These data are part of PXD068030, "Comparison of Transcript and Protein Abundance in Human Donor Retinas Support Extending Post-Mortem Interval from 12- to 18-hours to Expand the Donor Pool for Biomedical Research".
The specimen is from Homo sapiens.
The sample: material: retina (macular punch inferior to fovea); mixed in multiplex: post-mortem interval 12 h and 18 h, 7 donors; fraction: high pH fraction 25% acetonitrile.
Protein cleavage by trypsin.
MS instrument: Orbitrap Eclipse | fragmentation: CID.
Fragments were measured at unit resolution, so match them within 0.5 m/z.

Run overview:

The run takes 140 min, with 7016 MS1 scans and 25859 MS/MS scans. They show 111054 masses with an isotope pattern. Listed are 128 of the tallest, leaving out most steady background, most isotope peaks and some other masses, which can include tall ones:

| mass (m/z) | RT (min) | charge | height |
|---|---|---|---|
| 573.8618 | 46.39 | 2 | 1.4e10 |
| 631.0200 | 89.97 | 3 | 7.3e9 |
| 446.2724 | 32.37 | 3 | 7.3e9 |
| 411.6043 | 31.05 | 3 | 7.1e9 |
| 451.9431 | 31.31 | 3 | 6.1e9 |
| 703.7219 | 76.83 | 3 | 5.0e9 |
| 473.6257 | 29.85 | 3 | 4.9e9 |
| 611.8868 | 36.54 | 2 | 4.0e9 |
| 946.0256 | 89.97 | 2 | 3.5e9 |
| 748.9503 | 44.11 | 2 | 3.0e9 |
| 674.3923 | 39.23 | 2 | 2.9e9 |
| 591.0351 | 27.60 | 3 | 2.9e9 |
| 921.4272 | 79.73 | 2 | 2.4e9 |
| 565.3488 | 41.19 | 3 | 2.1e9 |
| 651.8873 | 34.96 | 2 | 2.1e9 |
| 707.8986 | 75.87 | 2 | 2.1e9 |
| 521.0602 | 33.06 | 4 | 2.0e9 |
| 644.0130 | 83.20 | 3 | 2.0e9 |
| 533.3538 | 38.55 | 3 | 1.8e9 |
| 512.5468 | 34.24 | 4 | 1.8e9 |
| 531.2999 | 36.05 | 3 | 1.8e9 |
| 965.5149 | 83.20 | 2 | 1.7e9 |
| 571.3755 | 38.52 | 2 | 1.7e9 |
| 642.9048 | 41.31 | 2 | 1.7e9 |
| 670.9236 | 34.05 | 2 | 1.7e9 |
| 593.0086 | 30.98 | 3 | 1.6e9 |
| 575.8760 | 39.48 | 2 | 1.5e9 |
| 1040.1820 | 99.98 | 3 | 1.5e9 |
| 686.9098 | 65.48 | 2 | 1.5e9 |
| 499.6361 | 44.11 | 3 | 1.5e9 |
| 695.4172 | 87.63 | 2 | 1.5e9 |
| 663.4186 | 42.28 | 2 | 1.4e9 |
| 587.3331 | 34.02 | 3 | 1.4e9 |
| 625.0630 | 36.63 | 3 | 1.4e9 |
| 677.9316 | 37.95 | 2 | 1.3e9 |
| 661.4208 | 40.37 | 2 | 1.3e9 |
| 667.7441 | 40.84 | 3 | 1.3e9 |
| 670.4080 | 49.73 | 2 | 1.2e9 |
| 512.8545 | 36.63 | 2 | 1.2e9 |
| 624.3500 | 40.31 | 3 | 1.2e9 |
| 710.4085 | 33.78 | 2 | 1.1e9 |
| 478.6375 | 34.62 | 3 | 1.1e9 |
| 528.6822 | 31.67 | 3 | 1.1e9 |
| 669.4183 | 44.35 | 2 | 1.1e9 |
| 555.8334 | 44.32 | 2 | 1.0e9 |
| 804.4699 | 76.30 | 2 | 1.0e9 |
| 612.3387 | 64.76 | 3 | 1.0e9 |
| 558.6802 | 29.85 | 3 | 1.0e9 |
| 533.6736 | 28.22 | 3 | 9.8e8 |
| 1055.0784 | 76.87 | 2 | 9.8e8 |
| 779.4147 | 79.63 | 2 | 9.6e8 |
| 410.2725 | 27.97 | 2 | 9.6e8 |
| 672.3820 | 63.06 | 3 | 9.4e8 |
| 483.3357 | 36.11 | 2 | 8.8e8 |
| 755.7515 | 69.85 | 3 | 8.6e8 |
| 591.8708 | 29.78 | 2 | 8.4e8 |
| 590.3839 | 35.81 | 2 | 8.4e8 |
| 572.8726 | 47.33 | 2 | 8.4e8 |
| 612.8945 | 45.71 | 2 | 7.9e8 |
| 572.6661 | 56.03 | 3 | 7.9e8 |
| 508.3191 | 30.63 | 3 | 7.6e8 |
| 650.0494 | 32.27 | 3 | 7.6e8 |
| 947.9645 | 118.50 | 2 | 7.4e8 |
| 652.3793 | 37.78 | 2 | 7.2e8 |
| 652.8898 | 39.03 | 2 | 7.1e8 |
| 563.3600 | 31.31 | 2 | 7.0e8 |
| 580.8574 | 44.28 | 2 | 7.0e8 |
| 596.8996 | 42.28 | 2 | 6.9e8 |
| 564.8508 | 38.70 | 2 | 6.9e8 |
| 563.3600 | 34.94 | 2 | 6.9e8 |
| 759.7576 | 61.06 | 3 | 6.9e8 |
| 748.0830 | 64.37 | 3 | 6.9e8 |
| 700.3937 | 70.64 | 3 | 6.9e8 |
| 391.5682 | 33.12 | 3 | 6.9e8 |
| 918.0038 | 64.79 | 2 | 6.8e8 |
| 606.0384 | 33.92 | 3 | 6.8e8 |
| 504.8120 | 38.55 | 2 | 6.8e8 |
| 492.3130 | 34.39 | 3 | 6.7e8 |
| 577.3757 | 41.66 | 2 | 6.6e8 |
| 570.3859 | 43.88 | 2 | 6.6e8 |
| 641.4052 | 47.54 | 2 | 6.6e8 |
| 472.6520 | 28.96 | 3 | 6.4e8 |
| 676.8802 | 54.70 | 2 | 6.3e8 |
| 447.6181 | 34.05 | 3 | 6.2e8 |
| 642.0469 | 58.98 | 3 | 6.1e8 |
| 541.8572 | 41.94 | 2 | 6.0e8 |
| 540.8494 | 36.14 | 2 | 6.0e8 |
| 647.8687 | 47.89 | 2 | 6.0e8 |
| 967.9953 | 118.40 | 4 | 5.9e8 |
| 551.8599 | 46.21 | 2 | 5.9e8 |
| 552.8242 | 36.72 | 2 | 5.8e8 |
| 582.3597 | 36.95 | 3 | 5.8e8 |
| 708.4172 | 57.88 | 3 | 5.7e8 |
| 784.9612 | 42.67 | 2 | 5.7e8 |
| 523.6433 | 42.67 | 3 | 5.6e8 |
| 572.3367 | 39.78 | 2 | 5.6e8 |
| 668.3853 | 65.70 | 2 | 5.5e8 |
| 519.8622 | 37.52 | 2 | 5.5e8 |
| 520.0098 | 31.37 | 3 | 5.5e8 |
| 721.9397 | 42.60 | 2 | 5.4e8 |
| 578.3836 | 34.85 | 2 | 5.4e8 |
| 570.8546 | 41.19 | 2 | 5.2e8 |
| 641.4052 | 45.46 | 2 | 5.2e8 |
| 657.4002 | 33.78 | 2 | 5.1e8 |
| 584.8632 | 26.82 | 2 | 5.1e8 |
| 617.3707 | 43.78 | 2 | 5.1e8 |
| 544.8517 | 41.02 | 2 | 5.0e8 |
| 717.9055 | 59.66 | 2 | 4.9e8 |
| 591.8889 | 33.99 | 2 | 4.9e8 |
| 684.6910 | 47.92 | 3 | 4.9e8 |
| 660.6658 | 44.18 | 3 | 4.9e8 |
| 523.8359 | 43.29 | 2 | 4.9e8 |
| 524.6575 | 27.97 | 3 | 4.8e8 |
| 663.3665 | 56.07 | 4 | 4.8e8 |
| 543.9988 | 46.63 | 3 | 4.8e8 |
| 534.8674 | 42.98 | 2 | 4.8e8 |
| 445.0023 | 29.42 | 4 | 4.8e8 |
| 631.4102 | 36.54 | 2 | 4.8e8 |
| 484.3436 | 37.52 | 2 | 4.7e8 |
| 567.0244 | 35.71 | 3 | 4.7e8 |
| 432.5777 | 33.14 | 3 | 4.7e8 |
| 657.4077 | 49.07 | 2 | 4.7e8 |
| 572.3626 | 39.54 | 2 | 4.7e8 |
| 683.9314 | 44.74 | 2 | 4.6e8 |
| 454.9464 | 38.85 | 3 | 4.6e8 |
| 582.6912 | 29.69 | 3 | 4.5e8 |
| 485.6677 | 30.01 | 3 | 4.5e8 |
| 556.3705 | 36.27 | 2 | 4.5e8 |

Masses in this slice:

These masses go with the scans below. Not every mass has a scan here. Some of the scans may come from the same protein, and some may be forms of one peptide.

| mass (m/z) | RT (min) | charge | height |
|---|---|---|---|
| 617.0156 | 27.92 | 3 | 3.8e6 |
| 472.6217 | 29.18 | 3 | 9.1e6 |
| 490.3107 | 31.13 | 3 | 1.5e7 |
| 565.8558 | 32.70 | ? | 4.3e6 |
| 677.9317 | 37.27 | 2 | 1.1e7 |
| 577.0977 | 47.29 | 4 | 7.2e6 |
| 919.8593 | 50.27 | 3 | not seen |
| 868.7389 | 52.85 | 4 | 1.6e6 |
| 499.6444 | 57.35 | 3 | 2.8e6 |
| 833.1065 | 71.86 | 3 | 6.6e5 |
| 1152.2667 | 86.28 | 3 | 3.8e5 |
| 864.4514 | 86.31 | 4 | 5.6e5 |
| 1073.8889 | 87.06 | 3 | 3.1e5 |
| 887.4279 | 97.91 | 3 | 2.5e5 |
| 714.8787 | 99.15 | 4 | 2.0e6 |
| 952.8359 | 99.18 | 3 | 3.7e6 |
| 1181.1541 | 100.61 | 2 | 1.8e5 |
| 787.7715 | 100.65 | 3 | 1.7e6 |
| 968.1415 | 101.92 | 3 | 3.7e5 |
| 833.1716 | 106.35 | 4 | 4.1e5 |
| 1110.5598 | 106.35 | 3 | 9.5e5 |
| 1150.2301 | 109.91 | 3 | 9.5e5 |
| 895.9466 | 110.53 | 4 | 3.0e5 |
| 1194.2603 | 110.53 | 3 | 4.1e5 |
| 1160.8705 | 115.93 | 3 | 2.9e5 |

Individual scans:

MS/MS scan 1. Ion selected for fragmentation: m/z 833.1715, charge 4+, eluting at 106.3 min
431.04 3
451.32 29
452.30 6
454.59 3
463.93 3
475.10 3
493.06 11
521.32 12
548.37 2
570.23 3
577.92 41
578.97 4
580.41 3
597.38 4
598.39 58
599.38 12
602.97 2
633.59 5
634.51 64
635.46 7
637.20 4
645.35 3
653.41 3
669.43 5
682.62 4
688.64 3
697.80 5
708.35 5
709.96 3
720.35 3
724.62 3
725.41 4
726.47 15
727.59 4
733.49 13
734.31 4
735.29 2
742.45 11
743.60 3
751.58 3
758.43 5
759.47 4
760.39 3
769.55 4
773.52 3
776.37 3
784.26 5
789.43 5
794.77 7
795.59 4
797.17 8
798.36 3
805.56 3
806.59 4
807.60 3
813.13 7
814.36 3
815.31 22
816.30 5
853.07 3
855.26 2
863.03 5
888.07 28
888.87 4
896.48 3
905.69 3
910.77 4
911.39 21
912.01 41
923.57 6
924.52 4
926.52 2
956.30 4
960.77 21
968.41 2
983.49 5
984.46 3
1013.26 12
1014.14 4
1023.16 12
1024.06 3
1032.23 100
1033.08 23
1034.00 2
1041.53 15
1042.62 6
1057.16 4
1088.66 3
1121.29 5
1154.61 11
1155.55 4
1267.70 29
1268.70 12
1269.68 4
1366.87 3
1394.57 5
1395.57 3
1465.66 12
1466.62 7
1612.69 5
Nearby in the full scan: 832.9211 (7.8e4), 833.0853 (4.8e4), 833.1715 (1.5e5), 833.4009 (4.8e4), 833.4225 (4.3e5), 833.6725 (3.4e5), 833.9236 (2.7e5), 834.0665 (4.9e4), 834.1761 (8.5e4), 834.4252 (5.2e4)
Top hit: [TMTpro]-EEYSLDLIPFDGDLLSM[Oxidation]ESEGAFK[TMTpro]
Confidence: high, 99%
Close rivals: none
Labelled peaks:
451.32  y1
452.30  y1 13C
521.32  b6^2
577.92  b7^2
580.41  y2-H2O
598.39  y2
599.38  y2 13C
634.51  b8^2
669.43  y3
726.47  y4
727.59  y4 13C
926.52  b5
983.49  y15^2
1013.26  b15^2
1023.16  y16-H2O^2
1032.23  y16^2
1041.53  b6
1042.62  b6 13C
1088.66  y17^2
1154.61  b7
1155.55  b7 13C
1267.70  b8
1268.70  b8 13C

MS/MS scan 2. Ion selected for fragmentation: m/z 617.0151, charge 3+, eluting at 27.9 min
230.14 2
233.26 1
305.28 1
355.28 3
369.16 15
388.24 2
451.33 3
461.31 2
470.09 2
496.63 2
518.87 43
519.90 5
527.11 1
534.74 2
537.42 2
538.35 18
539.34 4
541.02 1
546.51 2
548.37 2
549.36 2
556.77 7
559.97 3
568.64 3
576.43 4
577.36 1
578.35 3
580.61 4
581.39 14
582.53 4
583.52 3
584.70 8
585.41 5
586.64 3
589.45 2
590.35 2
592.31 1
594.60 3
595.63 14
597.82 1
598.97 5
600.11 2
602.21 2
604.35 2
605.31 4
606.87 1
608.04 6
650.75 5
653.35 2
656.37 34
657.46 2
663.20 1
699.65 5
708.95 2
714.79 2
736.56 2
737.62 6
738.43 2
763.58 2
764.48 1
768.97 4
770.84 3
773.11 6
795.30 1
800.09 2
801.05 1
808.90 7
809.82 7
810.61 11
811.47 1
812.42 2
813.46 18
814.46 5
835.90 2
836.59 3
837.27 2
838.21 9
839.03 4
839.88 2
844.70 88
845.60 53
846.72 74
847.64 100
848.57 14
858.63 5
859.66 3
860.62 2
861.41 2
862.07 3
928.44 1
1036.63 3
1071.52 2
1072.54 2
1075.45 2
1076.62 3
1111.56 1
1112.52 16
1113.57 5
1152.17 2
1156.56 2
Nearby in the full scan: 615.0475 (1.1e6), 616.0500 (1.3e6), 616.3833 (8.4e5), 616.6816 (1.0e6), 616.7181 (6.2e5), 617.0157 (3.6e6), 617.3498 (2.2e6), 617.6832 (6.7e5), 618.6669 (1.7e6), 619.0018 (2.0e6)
Top hit: [TMTpro]-K[TMTpro]PSDC[Carbamidomethyl]DSK[TMTpro]
Confidence: high, 99%
Close rivals: none
Labelled peaks:
369.16  b1^2
451.33  y1
518.87  b4^2
538.35  y2
539.34  y2 13C
556.77  y7^2
598.97  b5^2
653.35  y3
656.37  b6^2
737.62  b1
738.43  b1 13C
813.46  y4
814.46  y4 13C
1036.63  b4
1112.52  y7
1113.57  y7 13C

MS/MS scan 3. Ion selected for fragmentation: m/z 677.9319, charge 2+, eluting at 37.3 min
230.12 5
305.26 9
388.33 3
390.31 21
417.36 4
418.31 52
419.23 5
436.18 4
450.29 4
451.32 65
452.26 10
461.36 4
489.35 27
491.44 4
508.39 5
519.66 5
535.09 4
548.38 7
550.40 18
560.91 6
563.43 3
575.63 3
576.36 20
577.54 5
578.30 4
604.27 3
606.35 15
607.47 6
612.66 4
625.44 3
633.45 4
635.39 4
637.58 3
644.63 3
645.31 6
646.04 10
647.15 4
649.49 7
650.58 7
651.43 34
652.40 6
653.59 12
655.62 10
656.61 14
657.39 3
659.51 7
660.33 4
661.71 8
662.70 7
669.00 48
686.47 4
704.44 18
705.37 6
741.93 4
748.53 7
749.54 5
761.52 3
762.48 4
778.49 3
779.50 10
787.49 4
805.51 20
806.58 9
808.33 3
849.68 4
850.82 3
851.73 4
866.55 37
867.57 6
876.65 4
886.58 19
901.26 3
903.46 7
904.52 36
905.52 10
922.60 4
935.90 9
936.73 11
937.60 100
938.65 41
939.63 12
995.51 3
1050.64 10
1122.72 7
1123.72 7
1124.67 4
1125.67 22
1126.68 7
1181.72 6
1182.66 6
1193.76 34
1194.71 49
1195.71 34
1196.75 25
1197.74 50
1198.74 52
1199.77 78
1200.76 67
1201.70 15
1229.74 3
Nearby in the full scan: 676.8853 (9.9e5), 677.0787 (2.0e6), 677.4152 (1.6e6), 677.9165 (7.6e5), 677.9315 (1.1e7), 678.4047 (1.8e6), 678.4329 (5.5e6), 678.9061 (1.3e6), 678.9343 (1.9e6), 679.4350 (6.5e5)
Top hit: [TMTpro]-IASQLSK[TMTpro]
Confidence: medium, 65%
Close rivals: none
Labelled peaks:
390.31  a1
418.31  b1
419.23  b1 13C
451.32  y1
452.26  y1 13C
461.36  a2
489.35  b2
548.38  a3
576.36  b3
577.54  b3 13C
633.45  y3-H2O
651.43  y3
652.40  y3 13C
669.00  precursor-H2O^2
686.47  b4-H2O
704.44  b4
705.37  b4 13C
761.52  y4-H2O
762.48  y4-NH3
779.50  y4
866.55  y5
867.57  y5 13C
886.58  b6-H2O
904.52  b6
905.52  b6 13C
937.60  y6
938.65  y6 13C

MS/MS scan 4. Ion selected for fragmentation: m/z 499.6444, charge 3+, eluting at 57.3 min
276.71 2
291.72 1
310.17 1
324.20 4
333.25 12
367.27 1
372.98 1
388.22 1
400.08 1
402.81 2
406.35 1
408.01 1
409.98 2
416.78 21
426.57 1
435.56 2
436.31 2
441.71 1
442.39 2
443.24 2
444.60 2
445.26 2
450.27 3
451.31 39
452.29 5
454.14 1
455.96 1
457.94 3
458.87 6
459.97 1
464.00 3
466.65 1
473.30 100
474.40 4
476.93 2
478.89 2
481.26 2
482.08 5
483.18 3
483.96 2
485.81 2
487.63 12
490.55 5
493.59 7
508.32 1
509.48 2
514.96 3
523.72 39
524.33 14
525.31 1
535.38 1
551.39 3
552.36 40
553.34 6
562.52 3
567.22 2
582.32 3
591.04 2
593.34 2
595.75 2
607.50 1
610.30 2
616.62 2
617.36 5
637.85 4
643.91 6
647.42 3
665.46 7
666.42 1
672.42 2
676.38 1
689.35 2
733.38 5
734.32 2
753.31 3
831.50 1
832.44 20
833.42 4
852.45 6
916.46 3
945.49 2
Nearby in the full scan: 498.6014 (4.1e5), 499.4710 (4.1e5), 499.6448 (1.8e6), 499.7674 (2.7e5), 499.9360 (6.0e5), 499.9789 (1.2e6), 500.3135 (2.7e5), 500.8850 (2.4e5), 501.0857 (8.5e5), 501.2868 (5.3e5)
Top hit: [TMTpro]-ELEGVITK[TMTpro]
Confidence: medium, 75%
Close rivals: none
Labelled peaks:
333.25  y3^2
416.78  b5^2
451.31  y1
452.29  y1 13C
473.30  b6^2
523.72  b7^2
552.36  y2
553.34  y2 13C
647.42  y3-H2O
665.46  y3
666.42  y3 13C
733.38  b4
734.32  b4 13C
832.44  b5
833.42  b5 13C

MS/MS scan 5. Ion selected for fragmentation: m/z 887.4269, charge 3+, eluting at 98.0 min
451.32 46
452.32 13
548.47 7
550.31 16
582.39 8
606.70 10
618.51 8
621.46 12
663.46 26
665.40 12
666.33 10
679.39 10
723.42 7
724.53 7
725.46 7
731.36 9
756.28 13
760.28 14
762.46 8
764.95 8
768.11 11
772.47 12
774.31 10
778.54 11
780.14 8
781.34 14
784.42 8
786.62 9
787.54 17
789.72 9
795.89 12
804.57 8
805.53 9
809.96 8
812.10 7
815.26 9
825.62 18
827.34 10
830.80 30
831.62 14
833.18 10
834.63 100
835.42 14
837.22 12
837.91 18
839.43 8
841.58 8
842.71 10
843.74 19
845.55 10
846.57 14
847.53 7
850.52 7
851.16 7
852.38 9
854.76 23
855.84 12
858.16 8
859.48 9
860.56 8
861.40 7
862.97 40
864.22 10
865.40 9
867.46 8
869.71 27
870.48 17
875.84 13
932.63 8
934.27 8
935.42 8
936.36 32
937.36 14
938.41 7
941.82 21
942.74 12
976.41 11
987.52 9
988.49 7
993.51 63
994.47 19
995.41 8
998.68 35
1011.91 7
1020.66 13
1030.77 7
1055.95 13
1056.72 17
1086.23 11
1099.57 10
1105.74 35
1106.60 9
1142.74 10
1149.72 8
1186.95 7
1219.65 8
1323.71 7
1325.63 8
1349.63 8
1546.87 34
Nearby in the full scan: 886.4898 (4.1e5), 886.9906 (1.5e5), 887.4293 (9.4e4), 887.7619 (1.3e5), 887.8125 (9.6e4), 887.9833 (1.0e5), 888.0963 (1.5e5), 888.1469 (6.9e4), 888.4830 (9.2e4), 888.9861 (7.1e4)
Top hit: [TMTpro]-GC[Carbamidomethyl]FSDLDLIDNLGPAM[Oxidation]MLSDR
Confidence: fairly high, 85%
Close rivals: none
Labelled peaks:
621.46  y5
756.28  b4
781.34  y14^2
825.62  b12-H2O^2
834.63  b12^2
839.43  y7
862.97  b13^2
936.36  y8
937.36  y8 13C
976.41  y9-NH3
993.51  y9
994.47  y9 13C
1020.66  b16^2
1086.23  b17^2
1099.57  b7
1142.74  b18^2
1325.63  b9

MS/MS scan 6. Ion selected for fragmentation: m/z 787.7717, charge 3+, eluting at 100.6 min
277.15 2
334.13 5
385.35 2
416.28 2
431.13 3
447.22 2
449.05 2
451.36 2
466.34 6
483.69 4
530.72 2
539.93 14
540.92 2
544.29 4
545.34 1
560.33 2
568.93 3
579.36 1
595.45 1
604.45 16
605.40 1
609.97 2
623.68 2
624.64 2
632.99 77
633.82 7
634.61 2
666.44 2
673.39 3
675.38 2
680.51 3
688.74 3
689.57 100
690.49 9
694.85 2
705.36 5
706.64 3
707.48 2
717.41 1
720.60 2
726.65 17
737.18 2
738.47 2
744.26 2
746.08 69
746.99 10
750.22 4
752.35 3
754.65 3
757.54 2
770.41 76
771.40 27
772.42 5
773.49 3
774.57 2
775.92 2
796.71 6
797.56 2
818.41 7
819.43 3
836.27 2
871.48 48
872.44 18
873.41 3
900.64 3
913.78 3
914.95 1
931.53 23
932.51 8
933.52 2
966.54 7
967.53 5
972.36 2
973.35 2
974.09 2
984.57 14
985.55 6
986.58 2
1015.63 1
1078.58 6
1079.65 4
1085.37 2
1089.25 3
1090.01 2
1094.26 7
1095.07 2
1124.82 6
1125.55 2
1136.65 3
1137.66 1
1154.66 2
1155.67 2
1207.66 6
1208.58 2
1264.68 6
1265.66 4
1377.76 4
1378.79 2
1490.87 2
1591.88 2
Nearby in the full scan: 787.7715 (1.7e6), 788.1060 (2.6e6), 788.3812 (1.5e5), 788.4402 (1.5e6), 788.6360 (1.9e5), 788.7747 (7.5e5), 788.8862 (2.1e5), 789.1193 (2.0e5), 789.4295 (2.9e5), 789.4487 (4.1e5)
Top hit: [TMTpro]-VADDLLFEGLLTPEGAQIR
Confidence: high, 99%
Close rivals: none
Labelled peaks:
416.28  y3
539.93  b7^2
544.29  y5
545.34  y5 13C
604.45  b8^2
632.99  b9^2
673.39  y6
680.51  b10-H2O^2
689.57  b10^2
705.36  b4
746.08  b11^2
752.35  y7-H2O
770.41  y7
771.40  y7 13C
818.41  b5
819.43  b5 13C
871.48  y8
872.44  y8 13C
900.64  b14-H2O^2
931.53  b6
932.51  b6 13C
966.54  y9-H2O
984.57  y9
985.55  y9 13C
1078.58  b7
1094.26  b18^2
1136.65  y11-H2O
1137.66  y11-H2O 13C
1154.66  y11
1155.67  y11 13C
1207.66  b8
1208.58  b8 13C
1264.68  b9
1377.76  b10
1378.79  b10 13C
1490.87  b11
1591.88  b12

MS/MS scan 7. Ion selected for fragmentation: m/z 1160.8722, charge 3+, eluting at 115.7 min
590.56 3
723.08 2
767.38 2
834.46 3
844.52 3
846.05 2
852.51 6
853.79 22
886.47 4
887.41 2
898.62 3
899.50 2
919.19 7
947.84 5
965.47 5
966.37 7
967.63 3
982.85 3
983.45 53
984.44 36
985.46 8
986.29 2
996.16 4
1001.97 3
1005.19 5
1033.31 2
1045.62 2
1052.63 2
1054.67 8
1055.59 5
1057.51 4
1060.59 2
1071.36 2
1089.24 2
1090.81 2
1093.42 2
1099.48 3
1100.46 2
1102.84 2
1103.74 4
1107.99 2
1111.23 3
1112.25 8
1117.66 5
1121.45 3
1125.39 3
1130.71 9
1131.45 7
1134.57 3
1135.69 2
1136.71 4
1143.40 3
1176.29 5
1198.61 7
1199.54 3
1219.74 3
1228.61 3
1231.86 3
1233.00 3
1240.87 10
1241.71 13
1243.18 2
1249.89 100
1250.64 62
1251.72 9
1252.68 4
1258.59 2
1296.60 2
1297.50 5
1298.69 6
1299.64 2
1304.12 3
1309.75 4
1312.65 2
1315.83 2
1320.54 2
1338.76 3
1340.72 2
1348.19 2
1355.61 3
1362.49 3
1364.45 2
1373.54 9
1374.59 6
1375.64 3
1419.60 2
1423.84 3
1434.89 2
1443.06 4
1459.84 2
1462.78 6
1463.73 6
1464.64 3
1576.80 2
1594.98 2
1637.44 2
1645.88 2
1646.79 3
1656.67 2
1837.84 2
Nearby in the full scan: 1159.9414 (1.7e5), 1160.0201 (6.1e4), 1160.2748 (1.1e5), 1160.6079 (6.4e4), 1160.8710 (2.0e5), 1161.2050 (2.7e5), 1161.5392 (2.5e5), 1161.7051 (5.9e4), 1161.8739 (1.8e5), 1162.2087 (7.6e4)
Top hit: [TMTpro]-LTFTMGDQTYNEMGDVDQFPPPETWGSL
Confidence: fairly high, 90%
Close rivals: none
Labelled peaks:
767.38  b4
853.79  b12^2
886.47  y8
887.41  y8 13C
898.62  b5
899.50  b5 13C
983.45  y9
984.44  y9 13C
1054.67  b16^2
1130.71  y10
1198.61  b8
1199.54  b8 13C
1240.87  b19-H2O^2
1241.71  y11-NH3
1249.89  b19^2
1258.59  y11
1373.54  y12
1374.59  y12 13C
1462.78  b10
1463.73  b10 13C
1576.80  b11

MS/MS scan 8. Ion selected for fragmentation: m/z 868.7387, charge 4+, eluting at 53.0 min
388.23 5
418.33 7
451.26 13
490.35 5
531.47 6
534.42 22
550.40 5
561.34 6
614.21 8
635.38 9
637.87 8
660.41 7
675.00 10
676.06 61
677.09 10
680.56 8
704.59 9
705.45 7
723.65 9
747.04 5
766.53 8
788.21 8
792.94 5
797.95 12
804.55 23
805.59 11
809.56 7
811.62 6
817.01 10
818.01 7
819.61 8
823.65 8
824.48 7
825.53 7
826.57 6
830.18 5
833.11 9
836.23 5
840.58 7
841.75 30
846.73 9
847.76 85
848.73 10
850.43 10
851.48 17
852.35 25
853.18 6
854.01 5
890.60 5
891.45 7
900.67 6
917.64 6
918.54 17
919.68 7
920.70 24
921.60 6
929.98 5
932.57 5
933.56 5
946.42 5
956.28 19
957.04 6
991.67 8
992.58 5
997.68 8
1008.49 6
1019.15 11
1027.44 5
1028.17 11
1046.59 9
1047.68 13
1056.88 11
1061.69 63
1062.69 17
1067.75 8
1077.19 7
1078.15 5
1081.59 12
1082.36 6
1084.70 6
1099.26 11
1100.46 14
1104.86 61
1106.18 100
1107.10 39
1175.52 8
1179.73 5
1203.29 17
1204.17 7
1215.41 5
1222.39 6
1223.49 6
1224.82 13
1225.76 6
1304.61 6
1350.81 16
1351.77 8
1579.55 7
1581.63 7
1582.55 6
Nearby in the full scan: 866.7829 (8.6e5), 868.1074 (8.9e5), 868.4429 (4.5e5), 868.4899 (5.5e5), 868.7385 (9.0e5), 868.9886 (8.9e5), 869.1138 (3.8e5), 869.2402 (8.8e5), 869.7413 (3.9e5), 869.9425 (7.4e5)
Top hit: [TMTpro]-ILEQEEEEEQAGK[TMTpro]PGEPSK[TMTpro]K[TMTpro]
Confidence: high, 99%
Close rivals: none
Labelled peaks:
418.33  b1
451.26  y1
531.47  b2
534.42  y4^2
660.41  b3
676.06  y7^2
723.65  y12^3
817.01  b11^2
917.64  b5
920.70  y9^2
956.28  y10^2
1019.15  y19^3
1046.59  b6
1061.69  b13^2
1067.75  y4
1084.70  y12^2
1175.52  b7
1179.73  y5-NH3
1203.29  b16^2
1304.61  b8
1350.81  y7
1351.77  y7 13C

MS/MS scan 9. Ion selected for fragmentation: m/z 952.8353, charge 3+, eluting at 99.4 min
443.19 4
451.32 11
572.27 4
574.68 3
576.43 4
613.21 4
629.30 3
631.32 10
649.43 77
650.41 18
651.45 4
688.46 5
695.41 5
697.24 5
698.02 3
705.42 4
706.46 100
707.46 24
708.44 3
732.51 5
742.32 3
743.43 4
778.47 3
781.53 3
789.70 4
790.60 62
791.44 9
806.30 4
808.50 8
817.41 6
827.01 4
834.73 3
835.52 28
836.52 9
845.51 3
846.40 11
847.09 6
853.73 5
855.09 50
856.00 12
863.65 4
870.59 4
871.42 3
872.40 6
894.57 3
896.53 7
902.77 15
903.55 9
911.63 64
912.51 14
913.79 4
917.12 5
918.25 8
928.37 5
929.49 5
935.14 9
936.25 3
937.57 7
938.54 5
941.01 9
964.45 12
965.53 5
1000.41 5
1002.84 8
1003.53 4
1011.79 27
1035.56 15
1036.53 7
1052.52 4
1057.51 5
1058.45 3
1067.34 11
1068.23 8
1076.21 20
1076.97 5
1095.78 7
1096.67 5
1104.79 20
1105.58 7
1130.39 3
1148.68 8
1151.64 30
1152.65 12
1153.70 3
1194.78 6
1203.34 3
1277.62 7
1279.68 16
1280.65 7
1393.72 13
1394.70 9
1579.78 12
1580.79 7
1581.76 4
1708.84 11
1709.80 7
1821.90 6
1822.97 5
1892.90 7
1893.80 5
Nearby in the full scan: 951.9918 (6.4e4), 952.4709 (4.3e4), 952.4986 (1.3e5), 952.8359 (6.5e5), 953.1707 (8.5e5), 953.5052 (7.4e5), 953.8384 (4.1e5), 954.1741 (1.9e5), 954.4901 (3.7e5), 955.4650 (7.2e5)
Top hit: [TMTpro]-AATFLEDVQNWELAEEGPTK[TMTpro]
Confidence: high, 99%
Close rivals: none
Labelled peaks:
451.32  y1
631.32  y3-H2O or b9-H2O^2
649.43  y3
650.41  y3 13C
695.41  b4
706.46  y4
707.46  y4 13C
732.51  y10^2
790.60  b11^2
808.50  b5
835.52  y5
836.52  y5 13C
846.40  b12-H2O^2 or b12-NH3^2
855.09  b12^2
902.77  y13^2 or b13-H2O^2
911.63  b13^2
937.57  b6
938.54  b6 13C
964.45  y6
965.53  y6 13C
1011.79  b15^2
1035.56  y7
1036.53  y7 13C
1052.52  b7
1076.21  b16^2
1104.79  b17^2
1148.68  y8
1151.64  b8
1152.65  b8 13C
1277.62  y9
1279.68  b9
1280.65  b9 13C
1393.72  b10
1394.70  b10 13C
1579.78  b11
1580.79  b11 13C
1708.84  b12
1709.80  b12 13C
1821.90  b13
1822.97  b13 13C
1892.90  b14
1893.80  b14 13C

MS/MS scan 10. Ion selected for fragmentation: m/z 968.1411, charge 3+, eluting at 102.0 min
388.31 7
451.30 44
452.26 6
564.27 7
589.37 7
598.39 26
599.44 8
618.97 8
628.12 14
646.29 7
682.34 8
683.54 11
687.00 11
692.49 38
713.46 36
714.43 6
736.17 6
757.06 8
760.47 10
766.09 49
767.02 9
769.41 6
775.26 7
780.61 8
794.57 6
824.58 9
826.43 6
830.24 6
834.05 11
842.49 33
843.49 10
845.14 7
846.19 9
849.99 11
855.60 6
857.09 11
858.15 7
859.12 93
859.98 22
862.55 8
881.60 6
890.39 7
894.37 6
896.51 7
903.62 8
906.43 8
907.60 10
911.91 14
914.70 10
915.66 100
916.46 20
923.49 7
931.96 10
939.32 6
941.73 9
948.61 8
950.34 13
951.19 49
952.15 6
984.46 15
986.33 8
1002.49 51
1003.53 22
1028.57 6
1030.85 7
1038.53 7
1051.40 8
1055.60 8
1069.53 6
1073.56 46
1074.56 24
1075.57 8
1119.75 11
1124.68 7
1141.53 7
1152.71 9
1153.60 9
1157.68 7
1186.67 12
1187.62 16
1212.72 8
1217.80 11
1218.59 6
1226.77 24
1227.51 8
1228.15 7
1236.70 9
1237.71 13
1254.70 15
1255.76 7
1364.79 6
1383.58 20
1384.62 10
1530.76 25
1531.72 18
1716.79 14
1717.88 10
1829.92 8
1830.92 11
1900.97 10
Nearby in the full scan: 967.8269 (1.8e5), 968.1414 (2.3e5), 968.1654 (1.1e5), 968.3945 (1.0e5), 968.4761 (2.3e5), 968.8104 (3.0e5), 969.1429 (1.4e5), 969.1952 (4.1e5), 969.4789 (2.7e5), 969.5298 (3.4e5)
Top hit: [TMTpro]-TEFSEENIEFWIAC[Carbamidomethyl]EDFK[TMTpro]
Confidence: low, 50%
Close rivals: [TMTpro]-TEFSEENLEFWLAC[Carbamidomethyl]EDFK[TMTpro] (low, 50%)
Labelled peaks, taking the likeliest candidate:
451.30  y1
452.26  y1 13C
598.39  y2
599.44  y2 13C
682.34  b3
683.54  b9-H2O^2
687.00  y8^2
692.49  b9^2
713.46  y3
714.43  y3 13C
757.06  b10-H2O^2
760.47  y9^2
766.09  b10^2
769.41  b4
842.49  y4
843.49  y4 13C
849.99  b11-H2O^2
859.12  b11^2
881.60  y11^2
906.43  b12-H2O^2
915.66  b12^2
951.19  b13^2
984.46  y5-H2O
1002.49  y5
1003.53  y5 13C
1055.60  y6-H2O
1073.56  y6
1074.56  y6 13C
1141.53  b7
1186.67  y7
1217.80  b17-H2O^2
1226.77  b17^2
1236.70  b8-H2O
1254.70  b8
1255.76  b8 13C
1383.58  b9
1384.62  b9 13C
1530.76  b10
1531.72  b10 13C
1716.79  b11
1717.88  b11 13C
1829.92  b12
1900.97  b13

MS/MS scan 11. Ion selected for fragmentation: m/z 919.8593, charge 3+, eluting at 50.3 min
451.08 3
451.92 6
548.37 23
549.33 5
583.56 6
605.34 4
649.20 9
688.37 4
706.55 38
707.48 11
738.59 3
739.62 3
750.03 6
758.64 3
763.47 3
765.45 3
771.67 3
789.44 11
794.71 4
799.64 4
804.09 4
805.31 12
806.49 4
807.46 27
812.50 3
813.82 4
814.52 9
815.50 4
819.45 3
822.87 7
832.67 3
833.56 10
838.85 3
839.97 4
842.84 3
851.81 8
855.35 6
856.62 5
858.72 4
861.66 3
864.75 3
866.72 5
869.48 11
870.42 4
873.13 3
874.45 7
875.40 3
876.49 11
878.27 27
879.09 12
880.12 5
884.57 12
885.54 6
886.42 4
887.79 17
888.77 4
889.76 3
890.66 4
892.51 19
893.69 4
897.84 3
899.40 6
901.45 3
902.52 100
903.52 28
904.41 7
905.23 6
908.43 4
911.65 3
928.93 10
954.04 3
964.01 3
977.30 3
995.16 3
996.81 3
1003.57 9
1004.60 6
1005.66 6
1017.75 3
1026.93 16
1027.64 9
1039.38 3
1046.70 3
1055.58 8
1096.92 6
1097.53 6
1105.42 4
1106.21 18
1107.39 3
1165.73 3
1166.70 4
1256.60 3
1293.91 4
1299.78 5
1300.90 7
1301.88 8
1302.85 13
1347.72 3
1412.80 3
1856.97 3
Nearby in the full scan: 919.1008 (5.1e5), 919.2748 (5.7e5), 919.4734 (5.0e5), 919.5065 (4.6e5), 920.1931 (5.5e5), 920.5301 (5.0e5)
Top hit: [TMTpro]-K[TMTpro]TEVVMN[Deamidated]SQQTPVGTPK[TMTpro]
Confidence: medium, 65%
Close rivals: [TMTpro]-K[TMTpro]TEVVMNSQ[Deamidated]QTPVGTPK[TMTpro] (very low, 10%)
Labelled peaks, taking the likeliest candidate:
548.37  y2
549.33  y2 13C
649.20  y3 or b6^2
688.37  y4-H2O
706.55  y4
707.48  y4 13C
750.03  b8^2
805.31  y5 or b9-H2O^2
878.27  b10^2
884.57  y6-H2O
902.52  y6
903.52  y6 13C
928.93  b11^2
1003.57  y7
1004.60  y7 13C
1026.93  b13^2
1165.73  b5

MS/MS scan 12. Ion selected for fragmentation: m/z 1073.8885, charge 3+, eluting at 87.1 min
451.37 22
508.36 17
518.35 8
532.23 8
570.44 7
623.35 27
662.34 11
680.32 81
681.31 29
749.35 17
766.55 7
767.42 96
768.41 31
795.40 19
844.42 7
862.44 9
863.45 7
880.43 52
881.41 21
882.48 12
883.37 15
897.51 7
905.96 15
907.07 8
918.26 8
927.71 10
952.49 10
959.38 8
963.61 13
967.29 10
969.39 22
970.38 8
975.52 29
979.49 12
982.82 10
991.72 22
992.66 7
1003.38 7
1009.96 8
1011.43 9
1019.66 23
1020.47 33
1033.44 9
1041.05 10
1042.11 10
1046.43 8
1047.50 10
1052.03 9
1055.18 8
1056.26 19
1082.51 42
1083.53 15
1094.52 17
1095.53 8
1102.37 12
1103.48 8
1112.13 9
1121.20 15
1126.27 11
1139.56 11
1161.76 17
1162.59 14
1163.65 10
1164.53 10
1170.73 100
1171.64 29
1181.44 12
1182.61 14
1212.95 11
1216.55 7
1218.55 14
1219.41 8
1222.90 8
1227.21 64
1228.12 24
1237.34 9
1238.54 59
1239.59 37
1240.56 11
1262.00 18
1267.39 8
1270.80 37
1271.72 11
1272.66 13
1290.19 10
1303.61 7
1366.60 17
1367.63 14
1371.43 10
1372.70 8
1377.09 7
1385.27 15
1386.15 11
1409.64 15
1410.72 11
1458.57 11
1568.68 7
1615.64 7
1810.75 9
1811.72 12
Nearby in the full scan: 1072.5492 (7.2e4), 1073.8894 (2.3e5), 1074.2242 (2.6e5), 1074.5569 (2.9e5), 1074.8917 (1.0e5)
Top hit: [TMTpro]-NVYNSSIGVQSDEIDLSDVLSGN[Deamidated]GK[TMTpro]
Confidence: high, 98%
Close rivals: none
Labelled peaks:
451.37  y1
508.36  y2
518.35  b2
570.44  b8^2
623.35  y3
662.34  y4-H2O
680.32  y4
749.35  y5-H2O
767.42  y5
768.41  y5 13C
795.40  b4
862.44  y6-H2O
880.43  y6
881.41  y6 13C
905.96  b14^2
927.71  y15^2
963.61  b15^2
969.39  b6
970.38  b6 13C
979.49  y7
991.72  y16^2
1020.47  b16^2
1041.05  y17^2
1082.51  b7
1083.53  b7 13C
1094.52  y8
1095.53  y8 13C
1112.13  b18-H2O^2
1121.20  b18^2
1126.27  y19^2
1139.56  b8
1164.53  y9-NH3
1170.73  b19^2
1181.44  y9
1212.95  y21^2
1227.21  b20^2
1238.54  b9
1239.59  b9 13C
1270.80  b21^2
1290.19  b22-H2O^2
1366.60  b10
1367.63  b10 13C
1385.27  b24^2
1409.64  y11
1410.72  y11 13C
1568.68  b12

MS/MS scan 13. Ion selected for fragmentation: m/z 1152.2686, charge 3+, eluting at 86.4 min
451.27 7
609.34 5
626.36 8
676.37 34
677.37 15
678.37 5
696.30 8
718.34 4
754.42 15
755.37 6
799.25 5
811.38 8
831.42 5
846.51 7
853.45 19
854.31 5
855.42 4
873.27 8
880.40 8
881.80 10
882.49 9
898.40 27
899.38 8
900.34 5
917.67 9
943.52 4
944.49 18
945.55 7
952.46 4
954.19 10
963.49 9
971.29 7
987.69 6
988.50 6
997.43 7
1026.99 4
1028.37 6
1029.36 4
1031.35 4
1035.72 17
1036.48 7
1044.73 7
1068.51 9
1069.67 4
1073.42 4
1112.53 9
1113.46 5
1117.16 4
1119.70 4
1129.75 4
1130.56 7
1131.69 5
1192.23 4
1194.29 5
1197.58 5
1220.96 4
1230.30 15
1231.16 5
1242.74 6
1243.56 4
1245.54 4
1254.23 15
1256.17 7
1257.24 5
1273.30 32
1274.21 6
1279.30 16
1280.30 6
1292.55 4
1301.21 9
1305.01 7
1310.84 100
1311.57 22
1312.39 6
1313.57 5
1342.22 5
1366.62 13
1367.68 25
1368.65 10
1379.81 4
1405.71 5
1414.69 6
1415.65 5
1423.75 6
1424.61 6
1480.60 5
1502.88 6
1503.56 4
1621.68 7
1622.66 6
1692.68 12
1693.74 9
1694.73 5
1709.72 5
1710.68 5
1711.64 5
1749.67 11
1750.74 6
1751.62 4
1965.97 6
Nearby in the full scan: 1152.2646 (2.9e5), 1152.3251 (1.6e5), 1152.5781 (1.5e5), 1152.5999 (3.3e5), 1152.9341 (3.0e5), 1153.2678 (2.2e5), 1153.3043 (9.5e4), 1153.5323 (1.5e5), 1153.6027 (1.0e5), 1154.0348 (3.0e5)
Top hit: [TMTpro]-VGEAGLLSVDC[Carbamidomethyl]SEAGPGALGLEAVSDSGTK[TMTpro]
Confidence: high, 99%
Close rivals: none
Labelled peaks:
451.27  y1
609.34  y3
696.30  y4
718.34  b5
811.38  y5
831.42  b6
853.45  y15^2
880.40  y6-H2O
881.80  y16^2
898.40  y6
899.38  y6 13C
917.67  y17^2
944.49  b7
945.55  b7 13C
952.46  b17^2
997.43  y7
1035.72  b19-H2O^2
1068.51  y8
1069.67  y8 13C
1112.53  b9-H2O
1113.46  b9-H2O 13C
1130.56  b9
1131.69  b9 13C
1197.58  y9
1245.54  b10
1256.17  y23^2
1279.30  b24^2
1310.84  y10
1367.68  y11
1368.65  y11 13C
1405.71  b11
1423.75  b27^2
1621.68  b13
1622.66  b13 13C
1692.68  b14
1693.74  b14 13C
1749.67  b15
1750.74  b15 13C

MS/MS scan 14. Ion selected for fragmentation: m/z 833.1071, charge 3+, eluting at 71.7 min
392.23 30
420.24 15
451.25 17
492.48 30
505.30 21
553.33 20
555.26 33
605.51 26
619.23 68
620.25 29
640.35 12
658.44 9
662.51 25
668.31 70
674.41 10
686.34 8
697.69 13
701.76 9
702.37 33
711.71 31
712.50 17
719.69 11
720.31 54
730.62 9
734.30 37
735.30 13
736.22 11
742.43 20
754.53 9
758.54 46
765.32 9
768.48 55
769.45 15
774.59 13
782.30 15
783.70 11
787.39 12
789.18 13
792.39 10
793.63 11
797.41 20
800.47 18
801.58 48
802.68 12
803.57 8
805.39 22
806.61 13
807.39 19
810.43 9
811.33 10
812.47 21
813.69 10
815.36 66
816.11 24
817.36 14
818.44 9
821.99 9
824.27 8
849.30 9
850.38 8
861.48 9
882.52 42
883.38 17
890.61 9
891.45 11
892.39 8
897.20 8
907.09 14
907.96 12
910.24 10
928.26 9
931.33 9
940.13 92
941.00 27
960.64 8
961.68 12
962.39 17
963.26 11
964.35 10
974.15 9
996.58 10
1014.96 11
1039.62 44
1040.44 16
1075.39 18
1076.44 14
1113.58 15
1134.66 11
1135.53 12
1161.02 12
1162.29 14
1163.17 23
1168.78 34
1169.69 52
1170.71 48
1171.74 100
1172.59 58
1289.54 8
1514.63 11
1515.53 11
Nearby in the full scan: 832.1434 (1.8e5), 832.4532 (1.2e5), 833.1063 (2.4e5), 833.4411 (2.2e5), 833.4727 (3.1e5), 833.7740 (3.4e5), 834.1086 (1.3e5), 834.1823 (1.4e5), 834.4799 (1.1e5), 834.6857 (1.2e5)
Top hit: [TMTpro]-DMK[TMTpro]PENVLLDDLGNC[Carbamidomethyl]R
Confidence: high, 99%
Close rivals: none
Labelled peaks:
392.23  a1
420.24  b1
492.48  b3^2
605.51  b5^2
619.23  y5
620.25  y5 13C
662.51  b6^2
734.30  y6
735.30  y6 13C
768.48  b8^2
849.30  y7
882.52  b10^2
940.13  b11^2
962.39  y8
963.26  y8 13C
974.15  y14^2
996.58  b12^2
1039.62  y15^2
1075.39  y9
1076.44  y9 13C
1162.29  b15^2
1514.63  y13
1515.53  y13 13C

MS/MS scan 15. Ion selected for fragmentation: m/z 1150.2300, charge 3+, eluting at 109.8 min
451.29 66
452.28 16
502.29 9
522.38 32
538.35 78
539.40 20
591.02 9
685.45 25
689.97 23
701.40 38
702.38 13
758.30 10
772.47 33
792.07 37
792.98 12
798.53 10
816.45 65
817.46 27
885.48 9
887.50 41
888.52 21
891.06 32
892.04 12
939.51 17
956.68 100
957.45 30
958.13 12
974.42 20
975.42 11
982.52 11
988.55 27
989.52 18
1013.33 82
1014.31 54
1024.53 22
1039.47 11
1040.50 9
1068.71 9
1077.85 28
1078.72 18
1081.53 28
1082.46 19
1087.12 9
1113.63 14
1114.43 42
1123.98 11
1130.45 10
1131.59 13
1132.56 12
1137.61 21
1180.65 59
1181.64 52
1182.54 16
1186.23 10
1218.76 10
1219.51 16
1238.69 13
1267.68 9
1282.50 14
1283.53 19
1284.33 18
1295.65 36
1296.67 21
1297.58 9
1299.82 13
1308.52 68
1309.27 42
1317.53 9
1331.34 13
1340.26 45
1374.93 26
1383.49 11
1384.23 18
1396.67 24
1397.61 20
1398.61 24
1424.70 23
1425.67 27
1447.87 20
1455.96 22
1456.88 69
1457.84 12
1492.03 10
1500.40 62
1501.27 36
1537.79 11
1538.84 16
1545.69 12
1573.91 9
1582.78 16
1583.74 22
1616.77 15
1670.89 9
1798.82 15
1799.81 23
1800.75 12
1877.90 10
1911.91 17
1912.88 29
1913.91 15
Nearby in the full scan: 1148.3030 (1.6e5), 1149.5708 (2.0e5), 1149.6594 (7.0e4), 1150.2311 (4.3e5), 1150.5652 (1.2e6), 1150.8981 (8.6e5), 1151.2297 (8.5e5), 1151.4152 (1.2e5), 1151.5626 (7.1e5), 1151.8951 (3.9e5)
Top hit: [TMTpro]-QVDGDYVVSEWSEIIEFC[Carbamidomethyl]TADYSK[TMTpro]
Confidence: high, 99%
Close rivals: none
Labelled peaks:
451.29  y1
452.28  y1 13C
538.35  y2
539.40  y2 13C
701.40  y3
702.38  y3 13C
792.07  b11^2
816.45  y4
817.46  y4 13C
887.50  y5
888.52  y5 13C
956.68  b14^2
982.52  b6
988.55  y6
989.52  y6 13C
1013.33  b15^2
1068.71  b16-H2O^2
1077.85  b16^2
1081.53  b7
1082.46  b7 13C
1180.65  b8
1181.64  b8 13C
1267.68  b9
1295.65  y8
1296.67  y8 13C
1374.93  b21^2
1396.67  b10
1397.61  b10 13C
1424.70  y9
1537.79  y10
1582.78  b11
1798.82  b13
1911.91  b14

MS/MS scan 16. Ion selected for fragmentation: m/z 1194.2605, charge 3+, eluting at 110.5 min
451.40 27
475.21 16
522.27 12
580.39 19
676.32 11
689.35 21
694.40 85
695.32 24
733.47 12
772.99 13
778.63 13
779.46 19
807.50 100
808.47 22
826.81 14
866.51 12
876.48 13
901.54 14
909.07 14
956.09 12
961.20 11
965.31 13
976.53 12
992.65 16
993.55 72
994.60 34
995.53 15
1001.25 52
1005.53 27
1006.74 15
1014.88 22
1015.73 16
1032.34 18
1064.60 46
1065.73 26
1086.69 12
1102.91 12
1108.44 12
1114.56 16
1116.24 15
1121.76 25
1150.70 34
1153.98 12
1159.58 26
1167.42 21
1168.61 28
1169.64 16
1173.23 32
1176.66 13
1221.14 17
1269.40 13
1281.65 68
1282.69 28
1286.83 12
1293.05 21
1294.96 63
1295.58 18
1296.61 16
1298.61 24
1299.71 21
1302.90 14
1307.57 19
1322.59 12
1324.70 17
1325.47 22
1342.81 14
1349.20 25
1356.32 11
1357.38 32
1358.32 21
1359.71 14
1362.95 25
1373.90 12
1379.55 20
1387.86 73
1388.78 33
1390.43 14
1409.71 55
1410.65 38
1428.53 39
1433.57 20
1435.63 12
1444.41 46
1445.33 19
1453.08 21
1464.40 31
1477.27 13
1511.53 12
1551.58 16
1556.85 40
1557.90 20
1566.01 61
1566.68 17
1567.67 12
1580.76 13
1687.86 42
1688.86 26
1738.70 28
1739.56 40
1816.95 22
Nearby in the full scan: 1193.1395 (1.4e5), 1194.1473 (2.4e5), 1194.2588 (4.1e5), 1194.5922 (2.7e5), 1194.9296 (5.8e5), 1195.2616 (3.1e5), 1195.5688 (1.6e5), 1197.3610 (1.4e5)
Top hit: [TMTpro]-LEESLEYLQFMQNAEEEEAWINEK[TMTpro]
Confidence: high, 99%
Close rivals: none
Labelled peaks:
451.40  y1
580.39  y2
676.32  b3 or y3-H2O
694.40  y3
695.32  y3 13C
807.50  y4
808.47  y4 13C
876.48  b5
976.53  y5-NH3
993.55  y5
994.60  y5 13C
1001.25  b14^2
1005.53  b6
1064.60  y6
1086.69  y15^2
1150.70  y16^2
1168.61  b7
1169.64  b7 13C
1176.66  y7-NH3
1281.65  b8
1282.69  b8 13C
1294.96  b19^2
1322.59  y8
1387.86  b20^2
1409.71  b9 or y20^2
1444.41  b21^2
1556.85  b10
1557.90  b10 13C
1566.01  b23^2
1580.76  y10
1687.86  b11
1688.86  b11 13C

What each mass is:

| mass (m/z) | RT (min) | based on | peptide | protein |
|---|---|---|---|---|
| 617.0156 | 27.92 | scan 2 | [TMTpro]-K[TMTpro]PSDC[Carbamidomethyl]DSK[TMTpro] | GRK7 |
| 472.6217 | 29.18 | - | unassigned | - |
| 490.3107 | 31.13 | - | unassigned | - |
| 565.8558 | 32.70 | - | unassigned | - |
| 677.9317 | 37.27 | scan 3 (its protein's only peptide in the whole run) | [TMTpro]-IASQLSK[TMTpro] (uncertain) | FSIP2, if the peptide is right (rests on one peptide) |
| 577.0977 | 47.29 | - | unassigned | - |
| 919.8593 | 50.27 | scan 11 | [TMTpro]-K[TMTpro]TEVVMN[Deamidated]SQQTPVGTPK[TMTpro] (uncertain) | PALM, if the peptide is right |
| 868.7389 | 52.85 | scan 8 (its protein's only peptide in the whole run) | [TMTpro]-ILEQEEEEEQAGK[TMTpro]PGEPSK[TMTpro]K[TMTpro] | SRRT (rests on one peptide) |
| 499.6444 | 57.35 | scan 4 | [TMTpro]-ELEGVITK[TMTpro] (uncertain) | - |
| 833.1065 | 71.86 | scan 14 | [TMTpro]-DMK[TMTpro]PENVLLDDLGNC[Carbamidomethyl]R | GRK7 |
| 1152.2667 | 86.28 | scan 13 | [TMTpro]-VGEAGLLSVDC[Carbamidomethyl]SEAGPGALGLEAVSDSGTK[TMTpro] | FLNB |
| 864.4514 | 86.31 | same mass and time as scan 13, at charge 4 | [TMTpro]-VGEAGLLSVDC[Carbamidomethyl]SEAGPGALGLEAVSDSGTK[TMTpro] | FLNB |
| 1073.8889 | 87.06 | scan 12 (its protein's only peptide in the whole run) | [TMTpro]-NVYNSSIGVQSDEIDLSDVLSGN[Deamidated]GK[TMTpro] | BIRC6 (rests on one peptide) |
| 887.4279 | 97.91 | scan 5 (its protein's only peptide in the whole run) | [TMTpro]-GC[Carbamidomethyl]FSDLDLIDNLGPAM[Oxidation]MLSDR | NUP85 (rests on one peptide) |
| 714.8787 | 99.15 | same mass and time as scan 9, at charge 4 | [TMTpro]-AATFLEDVQNWELAEEGPTK[TMTpro] | GRK7 |
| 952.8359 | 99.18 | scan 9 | [TMTpro]-AATFLEDVQNWELAEEGPTK[TMTpro] | GRK7 |
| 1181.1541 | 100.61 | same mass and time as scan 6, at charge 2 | [TMTpro]-VADDLLFEGLLTPEGAQIR | SPTA1 |
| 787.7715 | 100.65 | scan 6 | [TMTpro]-VADDLLFEGLLTPEGAQIR | SPTA1 |
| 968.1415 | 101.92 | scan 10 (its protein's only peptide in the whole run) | [TMTpro]-TEFSEENIEFWIAC[Carbamidomethyl]EDFK[TMTpro] (I or L uncertain) | RGS18 (or a close relative) (rests on one peptide) |
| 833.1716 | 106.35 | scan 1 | [TMTpro]-EEYSLDLIPFDGDLLSM[Oxidation]ESEGAFK[TMTpro] | VPS33A |
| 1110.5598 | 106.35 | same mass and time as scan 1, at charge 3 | [TMTpro]-EEYSLDLIPFDGDLLSM[Oxidation]ESEGAFK[TMTpro] | VPS33A |
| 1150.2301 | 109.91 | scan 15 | [TMTpro]-QVDGDYVVSEWSEIIEFC[Carbamidomethyl]TADYSK[TMTpro] | PHYHIPL |
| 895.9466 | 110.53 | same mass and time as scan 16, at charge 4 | [TMTpro]-LEESLEYLQFMQNAEEEEAWINEK[TMTpro] | SPTA1 |
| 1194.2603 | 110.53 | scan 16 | [TMTpro]-LEESLEYLQFMQNAEEEEAWINEK[TMTpro] | SPTA1 |
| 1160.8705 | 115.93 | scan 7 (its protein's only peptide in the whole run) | [TMTpro]-LTFTMGDQTYNEMGDVDQFPPPETWGSL | GGA1 (rests on one peptide) |

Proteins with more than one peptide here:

- Scans 2, 9 and 14: 3 peptides of Rhodopsin kinase GRK7 (GRK7, Q8WTQ7). These scans cover residues 21-28, 83-102 and 316-331 of its 553 residues.
- Scans 6 and 16: 2 peptides of Spectrin alpha chain, erythrocytic 1 (SPTA1, P02549). These scans cover residues 1140-1158 and 1815-1838 of its 2419 residues.